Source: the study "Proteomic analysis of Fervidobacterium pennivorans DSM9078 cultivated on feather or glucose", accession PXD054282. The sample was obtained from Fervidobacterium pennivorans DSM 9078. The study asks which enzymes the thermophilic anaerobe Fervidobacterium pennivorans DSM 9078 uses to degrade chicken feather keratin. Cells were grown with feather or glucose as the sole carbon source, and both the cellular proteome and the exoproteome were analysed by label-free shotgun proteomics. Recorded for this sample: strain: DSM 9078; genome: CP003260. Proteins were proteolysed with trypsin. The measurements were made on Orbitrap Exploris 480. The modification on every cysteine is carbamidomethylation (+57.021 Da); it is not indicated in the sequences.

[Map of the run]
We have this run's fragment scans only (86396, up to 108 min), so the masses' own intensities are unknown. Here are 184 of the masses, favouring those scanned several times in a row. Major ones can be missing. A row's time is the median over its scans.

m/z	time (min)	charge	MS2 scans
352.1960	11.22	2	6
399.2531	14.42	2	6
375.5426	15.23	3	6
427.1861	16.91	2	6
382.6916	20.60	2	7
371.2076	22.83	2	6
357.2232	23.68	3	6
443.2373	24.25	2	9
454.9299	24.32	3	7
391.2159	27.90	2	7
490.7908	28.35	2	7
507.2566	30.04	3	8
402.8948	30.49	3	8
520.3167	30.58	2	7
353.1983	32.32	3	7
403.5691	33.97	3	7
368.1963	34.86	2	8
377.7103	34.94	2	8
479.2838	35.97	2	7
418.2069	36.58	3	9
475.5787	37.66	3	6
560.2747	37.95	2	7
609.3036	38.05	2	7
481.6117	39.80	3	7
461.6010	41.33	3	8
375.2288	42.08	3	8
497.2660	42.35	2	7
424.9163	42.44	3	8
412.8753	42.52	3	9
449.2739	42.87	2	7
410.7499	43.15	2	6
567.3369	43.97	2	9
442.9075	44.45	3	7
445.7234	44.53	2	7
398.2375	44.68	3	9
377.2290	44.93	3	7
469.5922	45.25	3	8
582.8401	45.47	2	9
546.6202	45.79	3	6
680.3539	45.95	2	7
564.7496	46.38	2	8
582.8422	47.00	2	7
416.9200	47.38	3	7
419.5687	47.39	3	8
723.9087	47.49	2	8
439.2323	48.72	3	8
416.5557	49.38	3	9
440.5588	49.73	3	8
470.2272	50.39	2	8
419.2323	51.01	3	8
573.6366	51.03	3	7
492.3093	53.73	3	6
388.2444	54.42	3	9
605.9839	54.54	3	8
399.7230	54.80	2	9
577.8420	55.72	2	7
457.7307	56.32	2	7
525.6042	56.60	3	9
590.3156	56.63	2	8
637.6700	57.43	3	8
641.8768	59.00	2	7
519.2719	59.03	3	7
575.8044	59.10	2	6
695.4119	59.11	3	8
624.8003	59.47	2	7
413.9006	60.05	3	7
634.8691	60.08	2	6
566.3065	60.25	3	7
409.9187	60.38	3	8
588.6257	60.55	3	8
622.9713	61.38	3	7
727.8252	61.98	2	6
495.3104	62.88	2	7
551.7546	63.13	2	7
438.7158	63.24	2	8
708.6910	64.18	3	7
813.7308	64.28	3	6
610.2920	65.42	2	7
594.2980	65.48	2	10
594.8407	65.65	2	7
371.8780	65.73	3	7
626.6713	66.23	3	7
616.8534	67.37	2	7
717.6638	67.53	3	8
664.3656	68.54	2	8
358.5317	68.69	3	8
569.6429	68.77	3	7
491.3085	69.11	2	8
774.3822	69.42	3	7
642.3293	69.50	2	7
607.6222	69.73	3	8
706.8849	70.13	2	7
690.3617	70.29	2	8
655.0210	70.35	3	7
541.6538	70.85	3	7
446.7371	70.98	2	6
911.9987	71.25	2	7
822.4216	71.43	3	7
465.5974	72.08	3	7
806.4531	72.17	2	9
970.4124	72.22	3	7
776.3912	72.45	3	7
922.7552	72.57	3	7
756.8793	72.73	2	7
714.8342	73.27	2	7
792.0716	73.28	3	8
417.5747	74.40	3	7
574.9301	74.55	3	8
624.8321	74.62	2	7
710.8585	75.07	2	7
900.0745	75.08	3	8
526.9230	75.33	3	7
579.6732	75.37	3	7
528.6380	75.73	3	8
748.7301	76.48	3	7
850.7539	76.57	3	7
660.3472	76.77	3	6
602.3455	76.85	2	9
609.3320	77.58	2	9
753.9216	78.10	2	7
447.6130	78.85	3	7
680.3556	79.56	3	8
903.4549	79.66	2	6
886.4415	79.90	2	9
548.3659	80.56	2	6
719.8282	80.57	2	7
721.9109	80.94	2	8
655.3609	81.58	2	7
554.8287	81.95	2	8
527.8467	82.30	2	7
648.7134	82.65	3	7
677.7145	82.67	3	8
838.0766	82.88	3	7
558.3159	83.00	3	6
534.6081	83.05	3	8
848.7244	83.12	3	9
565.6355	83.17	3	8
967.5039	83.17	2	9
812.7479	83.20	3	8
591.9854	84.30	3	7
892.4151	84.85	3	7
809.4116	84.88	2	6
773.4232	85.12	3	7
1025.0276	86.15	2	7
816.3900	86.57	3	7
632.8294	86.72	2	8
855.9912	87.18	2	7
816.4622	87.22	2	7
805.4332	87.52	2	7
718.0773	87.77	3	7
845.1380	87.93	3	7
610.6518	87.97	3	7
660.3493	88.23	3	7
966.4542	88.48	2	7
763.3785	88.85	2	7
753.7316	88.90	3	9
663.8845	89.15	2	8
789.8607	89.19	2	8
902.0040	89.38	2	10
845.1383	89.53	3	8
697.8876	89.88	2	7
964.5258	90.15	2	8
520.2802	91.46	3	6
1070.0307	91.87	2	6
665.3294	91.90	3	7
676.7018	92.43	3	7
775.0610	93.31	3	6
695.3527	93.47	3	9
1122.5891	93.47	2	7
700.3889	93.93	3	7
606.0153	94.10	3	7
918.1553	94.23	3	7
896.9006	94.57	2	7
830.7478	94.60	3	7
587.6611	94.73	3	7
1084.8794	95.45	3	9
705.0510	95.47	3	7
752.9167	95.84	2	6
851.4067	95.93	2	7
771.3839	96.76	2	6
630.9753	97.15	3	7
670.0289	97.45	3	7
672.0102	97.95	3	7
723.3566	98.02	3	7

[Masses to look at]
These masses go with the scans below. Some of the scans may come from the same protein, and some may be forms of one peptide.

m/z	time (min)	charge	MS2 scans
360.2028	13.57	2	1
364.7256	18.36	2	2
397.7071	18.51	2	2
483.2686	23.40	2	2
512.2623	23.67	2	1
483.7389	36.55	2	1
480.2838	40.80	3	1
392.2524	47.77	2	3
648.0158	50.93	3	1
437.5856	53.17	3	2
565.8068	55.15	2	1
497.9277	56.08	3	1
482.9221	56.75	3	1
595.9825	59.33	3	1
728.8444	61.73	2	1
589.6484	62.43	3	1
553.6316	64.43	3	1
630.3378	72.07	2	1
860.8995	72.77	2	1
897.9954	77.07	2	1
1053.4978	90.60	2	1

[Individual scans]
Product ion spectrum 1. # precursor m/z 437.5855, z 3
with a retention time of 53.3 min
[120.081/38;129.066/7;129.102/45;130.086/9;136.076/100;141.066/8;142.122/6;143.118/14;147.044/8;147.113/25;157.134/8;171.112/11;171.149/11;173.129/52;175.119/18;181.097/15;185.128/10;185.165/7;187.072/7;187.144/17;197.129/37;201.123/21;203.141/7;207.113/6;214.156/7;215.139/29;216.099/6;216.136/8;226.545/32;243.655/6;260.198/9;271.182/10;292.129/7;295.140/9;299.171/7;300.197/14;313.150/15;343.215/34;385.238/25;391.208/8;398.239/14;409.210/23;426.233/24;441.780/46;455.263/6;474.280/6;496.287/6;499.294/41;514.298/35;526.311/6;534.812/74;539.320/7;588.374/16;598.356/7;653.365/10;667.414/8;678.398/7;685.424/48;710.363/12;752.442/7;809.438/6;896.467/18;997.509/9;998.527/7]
First choice: ELADIVERPIR, probability 0.99
From: Integral membrane protein (Ferpe_0395, H9UAJ2)
What each peak is: {"534.812": "y9++", "441.780": "y7++", "499.294": "y8++", "215.139": "a2", "385.238": "y6++", "175.119": "y1", "271.182": "y4++", "752.442": "y6-NH3", "496.287": "int ERPI"}
Probable co-eluting peptide: TVITSVEMFRK, charge 3, m/z 437.58; its peaks: y1 147.113, b2 201.123, y5 710.363, y6 809.438, y7 896.467, y8 997.509

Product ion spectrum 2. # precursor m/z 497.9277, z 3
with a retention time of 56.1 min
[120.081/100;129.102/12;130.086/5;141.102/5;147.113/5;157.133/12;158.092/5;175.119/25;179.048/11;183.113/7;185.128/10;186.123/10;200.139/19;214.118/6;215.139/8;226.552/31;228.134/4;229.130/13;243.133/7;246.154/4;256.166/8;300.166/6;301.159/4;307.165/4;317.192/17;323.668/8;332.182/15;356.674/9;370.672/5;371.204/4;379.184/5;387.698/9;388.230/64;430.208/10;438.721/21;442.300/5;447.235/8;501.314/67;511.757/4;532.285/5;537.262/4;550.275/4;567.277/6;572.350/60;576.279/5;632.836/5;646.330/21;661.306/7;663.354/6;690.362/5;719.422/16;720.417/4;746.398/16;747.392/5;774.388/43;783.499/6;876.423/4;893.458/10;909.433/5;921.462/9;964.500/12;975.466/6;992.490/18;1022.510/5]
First choice: NLIELDEKNFEK, probability 0.99
From: Uncharacterized protein (Ferpe_1735, H9UE45)
What each peak is: {"120.081": "immonium F", "200.139": "a2", "129.102": "y1-H2O", "567.277": "y9-H2O++", "1022.510": "y8", "147.113": "y1", "909.433": "y7", "130.086": "y1-NH3", "576.279": "y9++", "632.836": "y10++", "511.757": "y8++", "228.134": "b2", "537.262": "y4"}
Probable co-eluting peptide: LDRFNQFAIAAAR, charge 3, m/z 498.27; its peaks: y1 175.119, y2 246.154, y3 317.192, y4 388.230, y5 501.314, b4 532.285, y6 572.350, b5 646.330, b6 774.388, b8 992.490

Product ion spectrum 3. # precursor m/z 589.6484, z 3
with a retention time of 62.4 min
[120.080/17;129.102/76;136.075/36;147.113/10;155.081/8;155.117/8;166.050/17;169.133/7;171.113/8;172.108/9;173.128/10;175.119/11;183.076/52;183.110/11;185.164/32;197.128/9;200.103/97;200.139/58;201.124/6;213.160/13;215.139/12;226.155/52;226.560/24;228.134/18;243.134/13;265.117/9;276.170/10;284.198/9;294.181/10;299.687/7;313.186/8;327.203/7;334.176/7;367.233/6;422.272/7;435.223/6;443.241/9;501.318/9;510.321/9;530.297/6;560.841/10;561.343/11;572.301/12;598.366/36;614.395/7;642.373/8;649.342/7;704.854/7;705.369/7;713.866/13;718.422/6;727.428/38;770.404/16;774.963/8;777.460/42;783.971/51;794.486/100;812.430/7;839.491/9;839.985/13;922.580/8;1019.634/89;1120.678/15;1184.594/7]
Against scan 2, this peptide measures about 275.16 Da heavier. The peaks in common include scan 2's b2 and y1. Shifted by that mass, divided by the ion's charge: scan 2's y4 to 812.430 (y6 here), y7 to 1184.594 (y9 here), y8++ to 649.342 (y10++ here), y9++ to 713.866 (y11++ here), y10++ to 770.404 (y12++ here).
First choice: NLIELDEKNFEKFK, probability 0.90
From: Uncharacterized protein (Ferpe_1735, H9UE45)
What each peak is: {"129.102": "y1-H2O", "200.139": "a2", "228.134": "b2", "120.080": "immonium F", "770.404": "y12++", "713.866": "y11++", "294.181": "y2", "147.113": "y1", "276.170": "y2-H2O", "649.342": "y10++", "1184.594": "y9", "422.272": "y3", "704.854": "y11-H2O++", "812.430": "y6"}
Probable co-eluting peptide: AQLGLYTPKPVPINVR, charge 3, m/z 589.35; its peaks: y1 175.119, b2 200.103, b3 313.186, y5 598.366, y7 794.486, y8 922.580, y9 1019.634, y10 1120.678

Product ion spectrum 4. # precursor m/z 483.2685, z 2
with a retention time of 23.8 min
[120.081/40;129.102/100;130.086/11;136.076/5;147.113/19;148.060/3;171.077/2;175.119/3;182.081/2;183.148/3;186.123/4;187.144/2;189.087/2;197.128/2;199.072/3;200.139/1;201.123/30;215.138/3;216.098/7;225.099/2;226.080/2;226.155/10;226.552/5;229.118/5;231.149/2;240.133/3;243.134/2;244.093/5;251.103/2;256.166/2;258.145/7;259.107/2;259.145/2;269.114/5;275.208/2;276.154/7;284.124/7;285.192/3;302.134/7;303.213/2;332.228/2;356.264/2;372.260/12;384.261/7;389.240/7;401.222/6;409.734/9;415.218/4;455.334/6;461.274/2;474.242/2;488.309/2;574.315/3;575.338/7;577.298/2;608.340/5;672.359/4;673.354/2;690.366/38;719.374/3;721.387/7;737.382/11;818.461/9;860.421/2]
First choice: FKDSVLEK, probability 0.99
From: Uncharacterized protein (Ferpe_1735, H9UE45)
What each peak is: {"129.102": "y1-H2O", "120.081": "immonium F", "690.366": "y6", "147.113": "y1", "130.086": "y1-NH3", "818.461": "y7", "409.734": "y7++", "302.134": "int DSV", "276.154": "y2", "575.338": "y5", "389.240": "y3", "258.145": "y2-H2O", "284.124": "int DSV-H2O", "401.222": "y7-NH3++", "415.218": "int DSVL", "259.145": "b2-NH3", "673.354": "b6-NH3", "488.309": "y4", "577.298": "b5"}

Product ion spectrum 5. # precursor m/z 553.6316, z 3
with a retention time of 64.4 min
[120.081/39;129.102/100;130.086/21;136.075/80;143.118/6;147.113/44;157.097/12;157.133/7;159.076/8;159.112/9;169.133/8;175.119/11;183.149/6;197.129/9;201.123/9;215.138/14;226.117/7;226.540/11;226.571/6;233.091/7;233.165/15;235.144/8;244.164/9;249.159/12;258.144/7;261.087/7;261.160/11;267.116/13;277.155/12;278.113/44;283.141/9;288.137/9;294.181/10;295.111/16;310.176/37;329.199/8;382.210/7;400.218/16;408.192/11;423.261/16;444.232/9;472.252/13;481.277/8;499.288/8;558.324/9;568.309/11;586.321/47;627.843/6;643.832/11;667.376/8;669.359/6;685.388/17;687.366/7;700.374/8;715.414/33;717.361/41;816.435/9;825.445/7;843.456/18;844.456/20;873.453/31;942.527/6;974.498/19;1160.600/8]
First choice: VGDKVSVTGVMYLYK, probability 0.99
From: Nucleotide-binding protein (Ferpe_2002, H9UEV7)
What each peak is: {"129.102": "a2", "136.075": "immonium Y", "586.321": "b6", "147.113": "y1", "717.361": "y5", "310.176": "y2", "873.453": "y7", "130.086": "y1-NH3", "844.456": "b9 13C", "974.498": "y8", "843.456": "b9", "685.388": "b7", "423.261": "y3", "400.218": "b4", "295.111": "int MY", "267.116": "int MY-CO", "277.155": "int YL", "157.097": "b2", "249.159": "int YL-CO", "408.192": "int MYL", "568.309": "b6-H2O", "201.123": "int VT", "288.137": "int GVM", "558.324": "a6", "816.435": "y6", "1160.600": "y10", "499.288": "b5", "481.277": "b5-H2O", "159.076": "int TG", "667.376": "b7-H2O", "825.445": "b9-H2O", "382.210": "b4-H2O", "258.144": "int VTG", "942.527": "b10"}

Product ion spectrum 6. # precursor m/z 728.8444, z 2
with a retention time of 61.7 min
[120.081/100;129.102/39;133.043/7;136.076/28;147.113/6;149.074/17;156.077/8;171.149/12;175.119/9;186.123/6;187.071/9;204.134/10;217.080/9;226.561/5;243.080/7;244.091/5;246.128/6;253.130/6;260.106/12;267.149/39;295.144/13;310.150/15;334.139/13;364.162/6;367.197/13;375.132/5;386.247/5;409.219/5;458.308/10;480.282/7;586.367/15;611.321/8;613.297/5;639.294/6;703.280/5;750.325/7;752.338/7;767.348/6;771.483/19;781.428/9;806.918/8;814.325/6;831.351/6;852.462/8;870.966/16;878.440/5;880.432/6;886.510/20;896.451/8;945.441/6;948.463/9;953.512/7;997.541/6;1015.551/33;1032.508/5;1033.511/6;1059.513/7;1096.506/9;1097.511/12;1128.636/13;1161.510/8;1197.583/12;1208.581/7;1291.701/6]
First choice: MQDETAGIMLYGK, probability 0.99
From: Nucleotide-binding protein (Ferpe_2002, H9UEV7)
What each peak is: {"129.102": "y1-H2O", "136.076": "immonium Y", "367.197": "y3", "260.106": "b2", "1197.583": "y11", "204.134": "y2", "781.428": "y7", "611.321": "y5", "852.462": "y8", "953.512": "y9", "243.080": "b2-NH3", "480.282": "y4", "147.113": "y1", "186.123": "y2-H2O", "375.132": "b3"}

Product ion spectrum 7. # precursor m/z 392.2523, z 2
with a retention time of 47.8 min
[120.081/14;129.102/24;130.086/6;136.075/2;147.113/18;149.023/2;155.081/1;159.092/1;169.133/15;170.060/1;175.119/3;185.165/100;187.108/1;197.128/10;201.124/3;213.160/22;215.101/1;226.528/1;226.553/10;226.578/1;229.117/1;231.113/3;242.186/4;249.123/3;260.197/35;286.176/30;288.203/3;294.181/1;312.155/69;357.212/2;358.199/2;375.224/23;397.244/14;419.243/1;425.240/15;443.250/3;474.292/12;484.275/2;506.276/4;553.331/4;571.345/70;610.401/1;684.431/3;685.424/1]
First choice: VLPVDLK, probability 0.95
From: Nucleotide-binding protein (Ferpe_2002, H9UEV7)
What each peak is: {"185.165": "a2", "571.345": "y5", "312.155": "int PVD", "260.197": "y2", "286.176": "y5++", "129.102": "y1-H2O", "375.224": "y3", "213.160": "b2", "147.113": "y1", "425.240": "int LPVD", "169.133": "int PV-CO", "474.292": "y4", "197.128": "int PV", "130.086": "y1-NH3", "553.331": "y5-H2O", "242.186": "y2-H2O", "684.431": "y6", "201.124": "int DL-CO", "358.199": "y3-NH3", "357.212": "y3-H2O", "215.101": "int VD", "229.117": "int DL", "187.108": "int VD-CO"}

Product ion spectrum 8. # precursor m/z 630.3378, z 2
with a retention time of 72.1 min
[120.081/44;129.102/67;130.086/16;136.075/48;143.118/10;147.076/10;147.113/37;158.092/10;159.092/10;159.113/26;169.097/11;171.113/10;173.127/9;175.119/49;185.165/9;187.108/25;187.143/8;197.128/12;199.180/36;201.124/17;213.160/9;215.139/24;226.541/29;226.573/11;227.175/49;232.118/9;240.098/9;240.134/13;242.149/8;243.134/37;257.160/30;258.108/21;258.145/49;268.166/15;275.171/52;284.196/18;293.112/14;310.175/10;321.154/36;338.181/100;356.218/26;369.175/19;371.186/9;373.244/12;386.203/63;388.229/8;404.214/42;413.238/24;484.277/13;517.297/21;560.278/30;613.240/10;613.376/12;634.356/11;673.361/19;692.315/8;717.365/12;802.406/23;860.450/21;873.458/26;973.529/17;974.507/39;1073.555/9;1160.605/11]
Against scan 5, this peptide measures about 399.21 Da lighter. Recurring here: scan 5's y1, y2, y5, y7, y8 and y10. Moved by the same mass: that scan's b6 to 187.108 (b2 here).
First choice: VSVTGVMYLYK, probability 0.99
From: Nucleotide-binding protein (Ferpe_2002, H9UEV7)
What each peak is: {"129.102": "y1-H2O", "136.075": "immonium Y", "974.507": "y8", "147.113": "y1", "873.458": "y7", "159.113": "a2", "187.108": "b2", "130.086": "y1-NH3", "268.166": "b3-H2O", "717.365": "y5", "1160.605": "y10", "169.097": "b2-H2O", "310.175": "y2", "1073.555": "y9"}
Probable co-eluting peptide: KASIYAPELIEIGDNVR, charge 3, m/z 630.01; its peaks: y1 175.119, y3 388.229, y5 560.278, b6 634.356, y6 673.361, y7 802.406, b8 860.450, b9 973.529

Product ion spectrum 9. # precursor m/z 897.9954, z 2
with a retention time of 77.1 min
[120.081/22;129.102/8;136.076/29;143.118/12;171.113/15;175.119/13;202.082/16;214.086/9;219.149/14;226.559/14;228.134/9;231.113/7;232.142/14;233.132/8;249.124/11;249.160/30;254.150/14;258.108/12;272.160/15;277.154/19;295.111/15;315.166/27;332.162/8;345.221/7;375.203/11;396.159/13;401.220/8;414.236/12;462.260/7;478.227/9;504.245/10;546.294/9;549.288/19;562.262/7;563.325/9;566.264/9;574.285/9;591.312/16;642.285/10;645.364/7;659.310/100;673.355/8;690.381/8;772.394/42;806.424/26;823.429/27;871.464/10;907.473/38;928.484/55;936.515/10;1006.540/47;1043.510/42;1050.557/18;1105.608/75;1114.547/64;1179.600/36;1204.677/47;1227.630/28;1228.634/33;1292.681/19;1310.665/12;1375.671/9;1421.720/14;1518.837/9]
First choice: YLSNLVVVTGTVSSVEK, probability 0.99
From: Nucleotide-binding protein (Ferpe_2002, H9UEV7)
What each peak is: {"1105.608": "y11", "1006.540": "y10", "1204.677": "y12", "907.473": "y9", "249.160": "a2", "136.076": "immonium Y", "315.166": "int LSN", "806.424": "y8", "277.154": "b2", "549.288": "y5", "591.312": "b5", "414.236": "int SNLV", "478.227": "b4", "1518.837": "y15", "574.285": "b5-NH3", "673.355": "b6-NH3", "690.381": "b6", "129.102": "y1-H2O", "462.260": "y4"}
Probable co-eluting peptide: AVTFM(+15.99)IADGVLPSNEGR, charge 2, m/z 896.95; its peaks: b2 171.113, y1 175.119, y2 232.142, b3 272.160, b5 566.264, y6 659.310, y7 772.394, y8 871.464, y9 928.484, y10 1043.510, y11 1114.547, y12 1227.630

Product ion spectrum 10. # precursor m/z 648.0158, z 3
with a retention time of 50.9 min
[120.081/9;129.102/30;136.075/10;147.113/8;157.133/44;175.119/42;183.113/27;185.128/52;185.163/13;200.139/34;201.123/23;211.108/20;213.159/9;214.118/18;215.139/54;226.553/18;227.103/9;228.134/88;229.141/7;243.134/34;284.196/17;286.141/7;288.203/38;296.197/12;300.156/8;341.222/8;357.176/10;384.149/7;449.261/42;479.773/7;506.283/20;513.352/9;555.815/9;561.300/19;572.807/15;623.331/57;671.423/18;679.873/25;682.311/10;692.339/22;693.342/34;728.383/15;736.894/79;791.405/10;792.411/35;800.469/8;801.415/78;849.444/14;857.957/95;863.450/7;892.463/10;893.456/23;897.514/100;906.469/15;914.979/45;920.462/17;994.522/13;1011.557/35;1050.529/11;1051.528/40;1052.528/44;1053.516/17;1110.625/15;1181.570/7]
First choice: LNLENITGEKAEELGRR, probability 0.99
From: Uncharacterized protein (Ferpe_1735, H9UE45)
What each peak is: {"857.957": "y15++", "228.134": "b2", "736.894": "y13++", "801.415": "y14++", "623.331": "y11++", "215.139": "int IT", "914.979": "y16++", "175.119": "y1", "792.411": "y14-H2O++", "200.139": "a2", "679.873": "y12++", "211.108": "b2-NH3", "906.469": "y16-NH3++", "728.383": "y13-NH3++", "572.807": "y10++", "849.444": "y15-NH3++", "357.176": "int NLE", "341.222": "b3", "479.773": "y8++"}
Probable co-eluting peptide: LEGTTVMGTDLR, charge 2, m/z 646.83; its peaks: b2 243.134, y2 288.203, b3 300.156, y5 561.300, y6 692.339, y7 791.405, y10 1050.529

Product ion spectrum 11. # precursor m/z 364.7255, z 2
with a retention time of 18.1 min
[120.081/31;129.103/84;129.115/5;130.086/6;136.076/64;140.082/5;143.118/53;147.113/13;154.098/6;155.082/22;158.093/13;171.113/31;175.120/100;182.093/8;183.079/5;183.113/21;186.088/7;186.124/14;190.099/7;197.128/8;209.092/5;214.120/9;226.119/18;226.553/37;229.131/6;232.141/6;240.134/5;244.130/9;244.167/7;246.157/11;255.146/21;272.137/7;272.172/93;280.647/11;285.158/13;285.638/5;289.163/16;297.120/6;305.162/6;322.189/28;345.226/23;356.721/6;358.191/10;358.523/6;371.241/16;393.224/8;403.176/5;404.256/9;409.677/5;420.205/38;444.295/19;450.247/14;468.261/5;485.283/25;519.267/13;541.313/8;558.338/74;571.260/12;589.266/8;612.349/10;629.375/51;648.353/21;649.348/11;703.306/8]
First choice: VANVVAR, probability 0.99
From: Uncharacterized protein (Ferpe_1735, H9UE45)
What each peak is: {"175.120": "y1", "558.338": "y5", "143.118": "a2", "629.375": "y6", "171.113": "b2", "345.226": "y3", "444.295": "y4", "285.158": "b3", "158.093": "y1-NH3", "246.157": "y2", "612.349": "y6-NH3", "541.313": "y5-NH3", "229.131": "y2-NH3", "129.115": "immonium R"}

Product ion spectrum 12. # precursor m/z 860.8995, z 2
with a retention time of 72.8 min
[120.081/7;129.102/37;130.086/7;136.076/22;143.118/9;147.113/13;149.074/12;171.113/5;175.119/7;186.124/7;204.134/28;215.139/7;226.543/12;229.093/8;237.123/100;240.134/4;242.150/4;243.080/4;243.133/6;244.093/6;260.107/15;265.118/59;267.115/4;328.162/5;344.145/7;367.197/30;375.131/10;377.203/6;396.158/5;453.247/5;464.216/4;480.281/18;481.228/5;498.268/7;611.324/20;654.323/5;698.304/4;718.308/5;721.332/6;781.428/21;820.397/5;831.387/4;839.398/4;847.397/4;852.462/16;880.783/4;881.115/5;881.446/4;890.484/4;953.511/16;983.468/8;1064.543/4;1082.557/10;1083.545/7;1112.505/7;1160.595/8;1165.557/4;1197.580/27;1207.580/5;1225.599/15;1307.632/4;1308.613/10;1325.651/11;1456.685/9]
Against scan 6, the neutral mass is about 264.11 Da heavier. The peaks in common include scan 6's y2, y3, y4, y5, y7, y8, y9 and y11.
First choice: TYMQDETAGIMLYGK, probability 0.99
From: Nucleotide-binding protein (Ferpe_2002, H9UEV7)
What each peak is: {"237.123": "a2", "265.118": "b2", "129.102": "y1-H2O", "367.197": "y3", "204.134": "y2", "1197.580": "y11", "136.076": "immonium Y", "781.428": "y7", "611.324": "y5", "480.281": "y4", "953.511": "y9", "852.462": "y8", "260.107": "int MQ", "147.113": "y1", "1325.651": "y12", "375.131": "int MQD", "1082.557": "y10", "1308.613": "y12-NH3", "143.118": "int GI-CO", "1456.685": "y13", "130.086": "y1-NH3", "186.124": "y2-H2O", "244.093": "int QD", "396.158": "b3", "171.113": "int GI", "654.323": "y12-H2O++", "1307.632": "y12-H2O", "242.150": "int AGI", "1064.543": "y10-H2O"}

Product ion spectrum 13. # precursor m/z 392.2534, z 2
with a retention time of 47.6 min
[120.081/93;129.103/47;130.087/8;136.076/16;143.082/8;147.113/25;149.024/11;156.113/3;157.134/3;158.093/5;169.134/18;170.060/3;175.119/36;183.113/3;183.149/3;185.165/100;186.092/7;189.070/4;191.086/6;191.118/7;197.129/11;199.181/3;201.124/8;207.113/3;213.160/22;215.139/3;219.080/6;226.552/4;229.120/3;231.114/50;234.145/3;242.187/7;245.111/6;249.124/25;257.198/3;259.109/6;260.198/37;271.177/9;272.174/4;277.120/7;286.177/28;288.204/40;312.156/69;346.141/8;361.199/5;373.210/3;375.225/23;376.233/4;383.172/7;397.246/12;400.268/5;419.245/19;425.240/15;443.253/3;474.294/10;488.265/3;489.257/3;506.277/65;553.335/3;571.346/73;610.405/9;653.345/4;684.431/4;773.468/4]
Same precursor as scan 7 and at about the same time. The peaks in common include that scan's b2, y1, y2, y3, y4, y5, y5++ and y6.
First choice: VLPVDLK, probability 0.98
From: Nucleotide-binding protein (Ferpe_2002, H9UEV7)
What each peak is: {"185.165": "a2", "571.346": "y5", "312.156": "int PVD", "129.103": "y1-H2O", "260.198": "y2", "286.177": "y5++", "147.113": "y1", "375.225": "y3", "213.160": "b2", "425.240": "int LPVD", "474.294": "y4", "130.087": "y1-NH3", "242.187": "y2-H2O", "684.431": "y6", "553.335": "y5-H2O"}

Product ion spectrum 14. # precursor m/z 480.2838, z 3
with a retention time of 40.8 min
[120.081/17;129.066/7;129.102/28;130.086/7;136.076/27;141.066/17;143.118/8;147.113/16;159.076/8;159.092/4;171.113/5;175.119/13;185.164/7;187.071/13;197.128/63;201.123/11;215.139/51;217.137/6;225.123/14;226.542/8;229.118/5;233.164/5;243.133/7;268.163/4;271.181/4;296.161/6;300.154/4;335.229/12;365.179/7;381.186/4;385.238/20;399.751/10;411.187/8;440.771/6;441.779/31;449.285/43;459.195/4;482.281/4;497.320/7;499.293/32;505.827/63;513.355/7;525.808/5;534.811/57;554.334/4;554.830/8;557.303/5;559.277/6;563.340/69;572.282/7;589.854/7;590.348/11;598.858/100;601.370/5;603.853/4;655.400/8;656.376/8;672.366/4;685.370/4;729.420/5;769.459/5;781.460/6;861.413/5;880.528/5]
Relative to scan 1, the neutral mass is about 128.09 Da heavier. Shifted by that mass, divided by the ion's charge: scan 1's y4++ to 335.229 (y5++ here), y6++ to 449.285 (y7++ here), y7++ to 505.827 (y8++ here), y8++ to 563.340 (y9++ here), y9++ to 598.858 (y10++ here).
First choice: ELADIVERPIRK, probability 0.99
From: Integral membrane protein (Ferpe_0395, H9UAJ2)
What each peak is: {"598.858": "y10++", "563.340": "y9++", "505.827": "y8++", "215.139": "a2", "449.285": "y7++", "129.102": "y1-H2O", "147.113": "y1", "225.123": "b2-H2O", "187.071": "int AD", "335.229": "y5++", "590.348": "y10-NH3++", "201.123": "int DI-CO", "399.751": "y6++", "655.400": "y11++", "411.187": "b4-H2O", "159.076": "int AD-CO", "554.830": "y9-NH3++", "589.854": "y10-H2O++", "130.086": "y1-NH3", "243.133": "b2", "513.355": "y4", "781.460": "y6-NH3", "296.161": "b3-H2O", "440.771": "y7-NH3++", "880.528": "y7-NH3", "229.118": "int DI", "300.154": "int LAD", "554.334": "y9-H2O++"}
Probable co-eluting peptide: RGETIVIIGPSGGGK, charge 3, m/z 480.94; its peaks: b5 557.303, b6 656.376, y8 672.366, b7 769.459

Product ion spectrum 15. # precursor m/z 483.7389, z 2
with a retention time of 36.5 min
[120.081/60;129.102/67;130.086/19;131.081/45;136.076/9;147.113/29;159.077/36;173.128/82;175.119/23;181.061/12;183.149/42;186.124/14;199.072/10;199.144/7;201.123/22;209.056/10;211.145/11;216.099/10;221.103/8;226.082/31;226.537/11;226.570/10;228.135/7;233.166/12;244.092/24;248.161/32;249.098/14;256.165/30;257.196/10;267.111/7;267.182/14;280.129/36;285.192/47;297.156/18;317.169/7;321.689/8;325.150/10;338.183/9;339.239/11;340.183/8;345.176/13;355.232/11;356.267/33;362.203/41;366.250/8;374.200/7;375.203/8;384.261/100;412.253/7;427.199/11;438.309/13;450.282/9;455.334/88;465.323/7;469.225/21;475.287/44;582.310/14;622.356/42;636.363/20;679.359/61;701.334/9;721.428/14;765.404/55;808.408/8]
First choice: SAEPLMYR, probability 0.90
From: Uncharacterized protein (Ferpe_1735, H9UE45)
What each peak is: {"679.359": "y5", "131.081": "a2", "159.077": "b2", "175.119": "y1", "469.225": "y3", "582.310": "y4", "136.076": "immonium Y", "338.183": "y2", "808.408": "y6", "340.183": "y5++"}

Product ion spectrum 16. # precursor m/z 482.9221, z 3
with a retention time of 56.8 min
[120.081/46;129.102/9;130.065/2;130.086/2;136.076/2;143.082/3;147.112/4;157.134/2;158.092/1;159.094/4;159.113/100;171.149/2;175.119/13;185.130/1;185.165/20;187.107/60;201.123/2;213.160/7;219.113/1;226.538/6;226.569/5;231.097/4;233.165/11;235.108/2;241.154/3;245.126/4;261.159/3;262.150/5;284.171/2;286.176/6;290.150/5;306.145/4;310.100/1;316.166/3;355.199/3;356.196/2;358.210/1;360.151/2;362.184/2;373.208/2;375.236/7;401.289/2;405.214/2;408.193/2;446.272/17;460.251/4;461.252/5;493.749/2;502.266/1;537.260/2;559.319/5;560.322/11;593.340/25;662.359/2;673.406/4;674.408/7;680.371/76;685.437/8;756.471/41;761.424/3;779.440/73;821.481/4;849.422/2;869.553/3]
First choice: FLLSHAEFFAHK, probability 0.70
From: Uncharacterized protein (Ferpe_1735, H9UE45), if the peptide is right
What each peak is: {"120.081": "immonium F", "233.165": "a2", "129.102": "y1-H2O", "147.112": "y1", "261.159": "b2", "849.422": "y7", "130.086": "y1-NH3", "537.260": "y9++", "493.749": "y8++", "284.171": "y2"}
Probable co-eluting peptide: SVVSFAISR, charge 2, m/z 483.27; its peaks: y1 175.119, b2 187.107, y2 262.150, b3 286.176, b4 373.208, y3 375.236, y4 446.272, y5 593.340, y6 680.371, y7 779.440

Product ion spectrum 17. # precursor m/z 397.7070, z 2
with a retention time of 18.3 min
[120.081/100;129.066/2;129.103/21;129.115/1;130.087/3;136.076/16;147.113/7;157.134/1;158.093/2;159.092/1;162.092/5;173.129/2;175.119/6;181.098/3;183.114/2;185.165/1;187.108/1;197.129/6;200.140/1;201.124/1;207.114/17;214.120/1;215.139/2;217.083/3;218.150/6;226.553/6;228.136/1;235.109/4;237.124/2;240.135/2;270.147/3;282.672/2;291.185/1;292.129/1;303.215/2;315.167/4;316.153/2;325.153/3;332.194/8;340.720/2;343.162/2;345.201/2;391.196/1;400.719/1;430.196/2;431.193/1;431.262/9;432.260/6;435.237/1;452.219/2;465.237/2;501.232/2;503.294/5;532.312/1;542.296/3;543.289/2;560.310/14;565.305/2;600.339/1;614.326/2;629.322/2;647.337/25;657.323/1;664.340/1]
First choice: FSEVNAK, probability 0.99
From: Uncharacterized protein (Ferpe_1735, H9UE45)
What each peak is: {"120.081": "immonium F", "647.337": "y6", "129.103": "y1-H2O", "207.114": "a2", "560.310": "y5", "431.262": "y4", "332.194": "y3", "147.113": "y1", "218.150": "y2", "315.167": "y3-NH3", "235.109": "b2", "217.083": "int SE", "130.087": "y1-NH3", "542.296": "y5-H2O", "325.153": "int EVN-H2O", "629.322": "y6-H2O", "343.162": "int EVN", "316.153": "int SEV", "430.196": "int SEVN", "200.140": "y2-H2O", "214.120": "int VN", "201.124": "y2-NH3"}

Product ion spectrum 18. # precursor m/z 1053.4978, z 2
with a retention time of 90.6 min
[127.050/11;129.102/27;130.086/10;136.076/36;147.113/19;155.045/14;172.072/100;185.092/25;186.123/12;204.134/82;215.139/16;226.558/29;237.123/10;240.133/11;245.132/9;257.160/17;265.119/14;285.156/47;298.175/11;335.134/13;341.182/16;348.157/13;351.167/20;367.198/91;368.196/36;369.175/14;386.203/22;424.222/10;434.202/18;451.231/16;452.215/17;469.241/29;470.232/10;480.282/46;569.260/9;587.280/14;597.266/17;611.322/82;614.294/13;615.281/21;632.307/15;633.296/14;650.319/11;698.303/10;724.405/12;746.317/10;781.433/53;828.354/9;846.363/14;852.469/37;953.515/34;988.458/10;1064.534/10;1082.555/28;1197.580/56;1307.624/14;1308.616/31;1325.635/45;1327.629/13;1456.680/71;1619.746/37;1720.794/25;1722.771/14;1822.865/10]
Against scan 12, the neutral mass is about 385.20 Da heavier. Shared peaks include scan 12's y5, y7, y8, y9, y10, y11, y12 and y13. Moved by the same mass: scan 12's b2 to 650.319 (b6 here).
First choice: GNLTTYMQDETAGIMLYGK, probability 0.99
From: Nucleotide-binding protein (Ferpe_2002, H9UEV7)
What each peak is: {"172.072": "b2", "367.198": "y3", "611.322": "y5", "204.134": "y2", "1456.680": "y13", "1197.580": "y11", "781.433": "y7", "285.156": "b3", "480.282": "y4", "1325.635": "y12", "852.469": "y8", "1619.746": "y14", "368.196": "b4-H2O", "136.076": "immonium Y", "953.515": "y9", "1308.616": "y12-NH3", "469.241": "b5-H2O", "1082.555": "y10", "129.102": "y1-H2O", "1720.794": "y15", "386.203": "b4", "147.113": "y1", "257.160": "a3", "215.139": "int LT", "632.307": "b6-H2O", "369.175": "b4-NH3", "1722.771": "b16-NH3", "155.045": "b2-NH3", "265.119": "int TY", "1307.624": "y12-H2O", "724.405": "y6", "186.123": "y2-H2O", "650.319": "b6", "237.123": "int TY-CO", "130.086": "y1-NH3", "245.132": "int IM"}

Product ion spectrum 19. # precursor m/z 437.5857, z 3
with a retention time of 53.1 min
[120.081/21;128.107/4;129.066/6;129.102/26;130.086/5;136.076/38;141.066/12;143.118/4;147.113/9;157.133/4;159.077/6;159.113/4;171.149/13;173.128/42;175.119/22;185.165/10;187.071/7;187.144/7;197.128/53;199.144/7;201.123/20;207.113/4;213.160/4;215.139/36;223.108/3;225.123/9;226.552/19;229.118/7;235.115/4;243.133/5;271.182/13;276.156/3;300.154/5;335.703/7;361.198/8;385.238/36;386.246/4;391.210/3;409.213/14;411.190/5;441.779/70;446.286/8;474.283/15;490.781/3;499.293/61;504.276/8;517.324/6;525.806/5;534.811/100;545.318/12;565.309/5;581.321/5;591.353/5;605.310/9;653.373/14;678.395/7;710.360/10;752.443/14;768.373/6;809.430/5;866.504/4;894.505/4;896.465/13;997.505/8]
Same precursor as scan 1 and at about the same time. Shared peaks include that scan's y1, y4++, y6++, y7++, y8++ and y9++.
First choice: ELADIVERPIR, probability 0.99
From: Integral membrane protein (Ferpe_0395, H9UAJ2)
What each peak is: {"534.811": "y9++", "441.779": "y7++", "499.293": "y8++", "215.139": "a2", "385.238": "y6++", "175.119": "y1", "201.123": "int DI-CO", "752.443": "y6-NH3", "653.373": "y5-NH3", "271.182": "y4++", "185.165": "int IV-CO", "225.123": "b2-H2O", "187.071": "int AD", "229.118": "int DI", "335.703": "y5++", "159.077": "int AD-CO", "300.154": "int LAD", "525.806": "y9-H2O++", "591.353": "y10++", "243.133": "b2", "411.190": "b4-H2O", "213.160": "int IV", "490.781": "y8-NH3++"}
Probable co-eluting peptide: RFGLAYTDLEK, charge 3, m/z 438.23; its peaks: y1 147.113, y2 276.156, b3 361.198, b4 474.283, b5 545.318, y5 605.310, y6 768.373, b7 809.430

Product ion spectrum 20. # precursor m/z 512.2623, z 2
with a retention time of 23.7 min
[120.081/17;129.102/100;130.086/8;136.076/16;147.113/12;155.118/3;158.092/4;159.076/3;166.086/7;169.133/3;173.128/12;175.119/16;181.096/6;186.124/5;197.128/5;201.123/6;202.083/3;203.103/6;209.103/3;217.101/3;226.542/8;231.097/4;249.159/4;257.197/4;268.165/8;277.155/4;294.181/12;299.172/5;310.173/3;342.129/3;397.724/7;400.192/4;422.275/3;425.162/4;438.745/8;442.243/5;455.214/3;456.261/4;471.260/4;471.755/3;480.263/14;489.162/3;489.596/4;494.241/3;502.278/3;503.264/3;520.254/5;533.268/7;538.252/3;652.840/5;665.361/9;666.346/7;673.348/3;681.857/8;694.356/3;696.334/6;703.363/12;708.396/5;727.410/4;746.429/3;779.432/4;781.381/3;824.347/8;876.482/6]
First choice: M(+15.99)PEDIKKF, probability 0.90
From: Nucleotide-binding protein (Ferpe_2002, H9UEV7)
What each peak is: {"120.081": "immonium F", "480.263": "prec-CH4SO++", "294.181": "y2", "438.745": "y7++", "166.086": "y1", "666.346": "b6-CH4SO", "876.482": "y7", "181.096": "b2-CH4SO", "779.432": "y6", "277.155": "y2-NH3", "217.101": "a2", "489.162": "b4", "422.275": "y3", "538.252": "b5-CH4SO"}

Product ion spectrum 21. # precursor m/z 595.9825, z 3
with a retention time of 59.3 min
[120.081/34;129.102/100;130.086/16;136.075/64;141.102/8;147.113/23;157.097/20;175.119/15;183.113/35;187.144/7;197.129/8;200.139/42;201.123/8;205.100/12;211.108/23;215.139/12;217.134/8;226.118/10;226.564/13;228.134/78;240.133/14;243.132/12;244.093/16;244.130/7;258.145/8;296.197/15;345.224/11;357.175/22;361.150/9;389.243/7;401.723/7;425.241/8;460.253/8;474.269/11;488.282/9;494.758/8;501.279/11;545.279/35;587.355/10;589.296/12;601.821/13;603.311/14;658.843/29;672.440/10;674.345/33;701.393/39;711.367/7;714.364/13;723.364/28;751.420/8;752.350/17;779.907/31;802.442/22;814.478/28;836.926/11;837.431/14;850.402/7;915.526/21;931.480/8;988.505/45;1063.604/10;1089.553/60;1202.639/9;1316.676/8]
Relative to scan 10, the neutral mass is about 156.10 Da lighter. Recurring here: that scan's b2 and y1. Shifted by that mass, divided by the ion's charge: scan 10's y8++ to 401.723 (y7++ here), y10++ to 494.758 (y9++ here), y11++ to 545.279 (y10++ here), y12++ to 601.821 (y11++ here), y13++ to 658.843 (y12++ here).
First choice: LNLENITGEKAEELGR, probability 0.99
From: Uncharacterized protein (Ferpe_1735, H9UE45)
What each peak is: {"228.134": "b2", "1089.553": "y10", "988.505": "y9", "200.139": "a2", "545.279": "y10++", "674.345": "y6", "779.907": "y14++", "658.843": "y12++", "723.364": "y13++", "211.108": "b2-NH3", "357.175": "int NLE", "802.442": "y7", "244.093": "int EN", "175.119": "y1", "603.311": "y5", "240.133": "int EK-H2O", "837.431": "y15++ 13C", "601.821": "y11++", "714.364": "y13-H2O++", "215.139": "int IT", "243.132": "int LE", "836.926": "y15++", "474.269": "y4", "345.224": "y3", "1202.639": "y11", "931.480": "y8", "494.758": "y9++", "1316.676": "y12", "258.145": "int EK", "197.129": "int IT-H2O", "187.144": "int IT-CO", "401.723": "y7++"}
Probable co-eluting peptide: GGYTINVELAR, charge 2, m/z 596.82; its peaks: y4 488.282, y5 587.355, y6 701.393, y7 814.478, y8 915.526

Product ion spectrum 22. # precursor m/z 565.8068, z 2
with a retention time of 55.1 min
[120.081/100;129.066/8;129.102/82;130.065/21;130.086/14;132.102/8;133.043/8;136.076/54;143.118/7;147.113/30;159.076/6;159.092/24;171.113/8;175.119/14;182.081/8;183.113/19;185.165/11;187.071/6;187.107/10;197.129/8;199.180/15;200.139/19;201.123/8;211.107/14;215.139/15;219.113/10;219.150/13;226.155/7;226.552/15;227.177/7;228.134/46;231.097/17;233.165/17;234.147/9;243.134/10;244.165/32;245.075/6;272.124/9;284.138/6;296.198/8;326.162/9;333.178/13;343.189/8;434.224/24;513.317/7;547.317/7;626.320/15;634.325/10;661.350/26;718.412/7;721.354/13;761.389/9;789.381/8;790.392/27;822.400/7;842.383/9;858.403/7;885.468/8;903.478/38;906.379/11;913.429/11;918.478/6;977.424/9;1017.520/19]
Against scan 21, this peptide measures about 655.33 Da lighter. Shared peaks include scan 21's b2. Shifted by that mass: scan 21's y7 to 147.113 (y1 here), y9 to 333.178 (y3 here), y10 to 434.224 (y4 here), y12 to 661.350 (y6 here).
First choice: LNLENITGEK, probability 0.99
From: Uncharacterized protein (Ferpe_1735, H9UE45)
What each peak is: {"129.102": "y1-H2O", "228.134": "b2", "903.478": "y8", "147.113": "y1", "790.392": "y7", "661.350": "y6", "434.224": "y4", "1017.520": "y9", "200.139": "a2", "211.107": "b2-NH3", "130.086": "y1-NH3", "333.178": "y3", "885.468": "y8-H2O"}
Probable co-eluting peptide: WRPWYSTSGTTMPK, charge 3, m/z 566.61; its peaks: y2 244.165, b2 343.189, b4 626.320, y6 634.325, y7 721.354, b5 789.381, y8 822.400

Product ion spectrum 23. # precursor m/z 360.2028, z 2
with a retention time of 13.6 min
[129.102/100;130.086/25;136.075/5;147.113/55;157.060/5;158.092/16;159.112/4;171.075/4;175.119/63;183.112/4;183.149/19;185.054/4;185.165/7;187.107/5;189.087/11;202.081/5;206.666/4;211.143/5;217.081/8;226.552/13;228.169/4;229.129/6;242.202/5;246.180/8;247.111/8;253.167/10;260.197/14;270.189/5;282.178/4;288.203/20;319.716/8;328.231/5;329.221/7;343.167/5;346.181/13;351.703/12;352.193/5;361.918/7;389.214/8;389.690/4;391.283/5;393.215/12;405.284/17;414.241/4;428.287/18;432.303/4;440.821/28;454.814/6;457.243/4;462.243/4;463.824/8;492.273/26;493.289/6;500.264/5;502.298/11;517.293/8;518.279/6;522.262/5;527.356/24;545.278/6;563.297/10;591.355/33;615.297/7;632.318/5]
First choice: unknown

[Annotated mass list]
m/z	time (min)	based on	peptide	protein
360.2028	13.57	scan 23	not assigned	-
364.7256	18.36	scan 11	VANVVAR	Uncharacterized protein (H9UE45)
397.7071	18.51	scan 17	FSEVNAK	Uncharacterized protein (H9UE45)
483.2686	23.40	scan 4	FKDSVLEK	Uncharacterized protein (H9UE45)
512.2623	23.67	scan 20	M(+15.99)PEDIKKF	Nucleotide-binding protein (H9UEV7)
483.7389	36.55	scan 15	SAEPLMYR	Uncharacterized protein (H9UE45)
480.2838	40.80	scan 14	ELADIVERPIRK	Integral membrane protein (H9UAJ2)
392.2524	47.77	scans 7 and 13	VLPVDLK	Nucleotide-binding protein (H9UEV7)
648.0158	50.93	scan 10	LNLENITGEKAEELGRR	Uncharacterized protein (H9UE45)
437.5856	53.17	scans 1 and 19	ELADIVERPIR	Integral membrane protein (H9UAJ2)
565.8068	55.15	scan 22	LNLENITGEK	Uncharacterized protein (H9UE45)
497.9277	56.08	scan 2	NLIELDEKNFEK	Uncharacterized protein (H9UE45)
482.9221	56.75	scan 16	FLLSHAEFFAHK (uncertain)	Uncharacterized protein (H9UE45), if the peptide is right
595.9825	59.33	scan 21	LNLENITGEKAEELGR	Uncharacterized protein (H9UE45)
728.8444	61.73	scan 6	MQDETAGIMLYGK	Nucleotide-binding protein (H9UEV7)
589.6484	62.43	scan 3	NLIELDEKNFEKFK	Uncharacterized protein (H9UE45)
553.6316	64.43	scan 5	VGDKVSVTGVMYLYK	Nucleotide-binding protein (H9UEV7)
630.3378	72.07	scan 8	VSVTGVMYLYK	Nucleotide-binding protein (H9UEV7)
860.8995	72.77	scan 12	TYMQDETAGIMLYGK	Nucleotide-binding protein (H9UEV7)
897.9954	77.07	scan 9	YLSNLVVVTGTVSSVEK	Nucleotide-binding protein (H9UEV7)
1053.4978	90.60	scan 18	GNLTTYMQDETAGIMLYGK	Nucleotide-binding protein (H9UEV7)

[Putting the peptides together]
- Scans 1, 14 and 19: 2 peptides of Integral membrane protein (Ferpe_0395, H9UAJ2). These scans cover residues 49-60 of its 98 residues.
- Scans 2, 3, 4, 10, 11, 15, 17, 21 and 22: 9 peptides of Uncharacterized protein (Ferpe_1735, H9UE45). These scans cover residues 77-97, 168-199 and 218-225 of its 259 residues. Scan 16 may belong here too.
- Scans 5, 6, 7, 8, 9, 12, 13, 18 and 20: 8 peptides of Nucleotide-binding protein (Ferpe_2002, H9UEV7). These scans cover residues 50-75, 121-137, 166-180 and 189-196 of its 196 residues.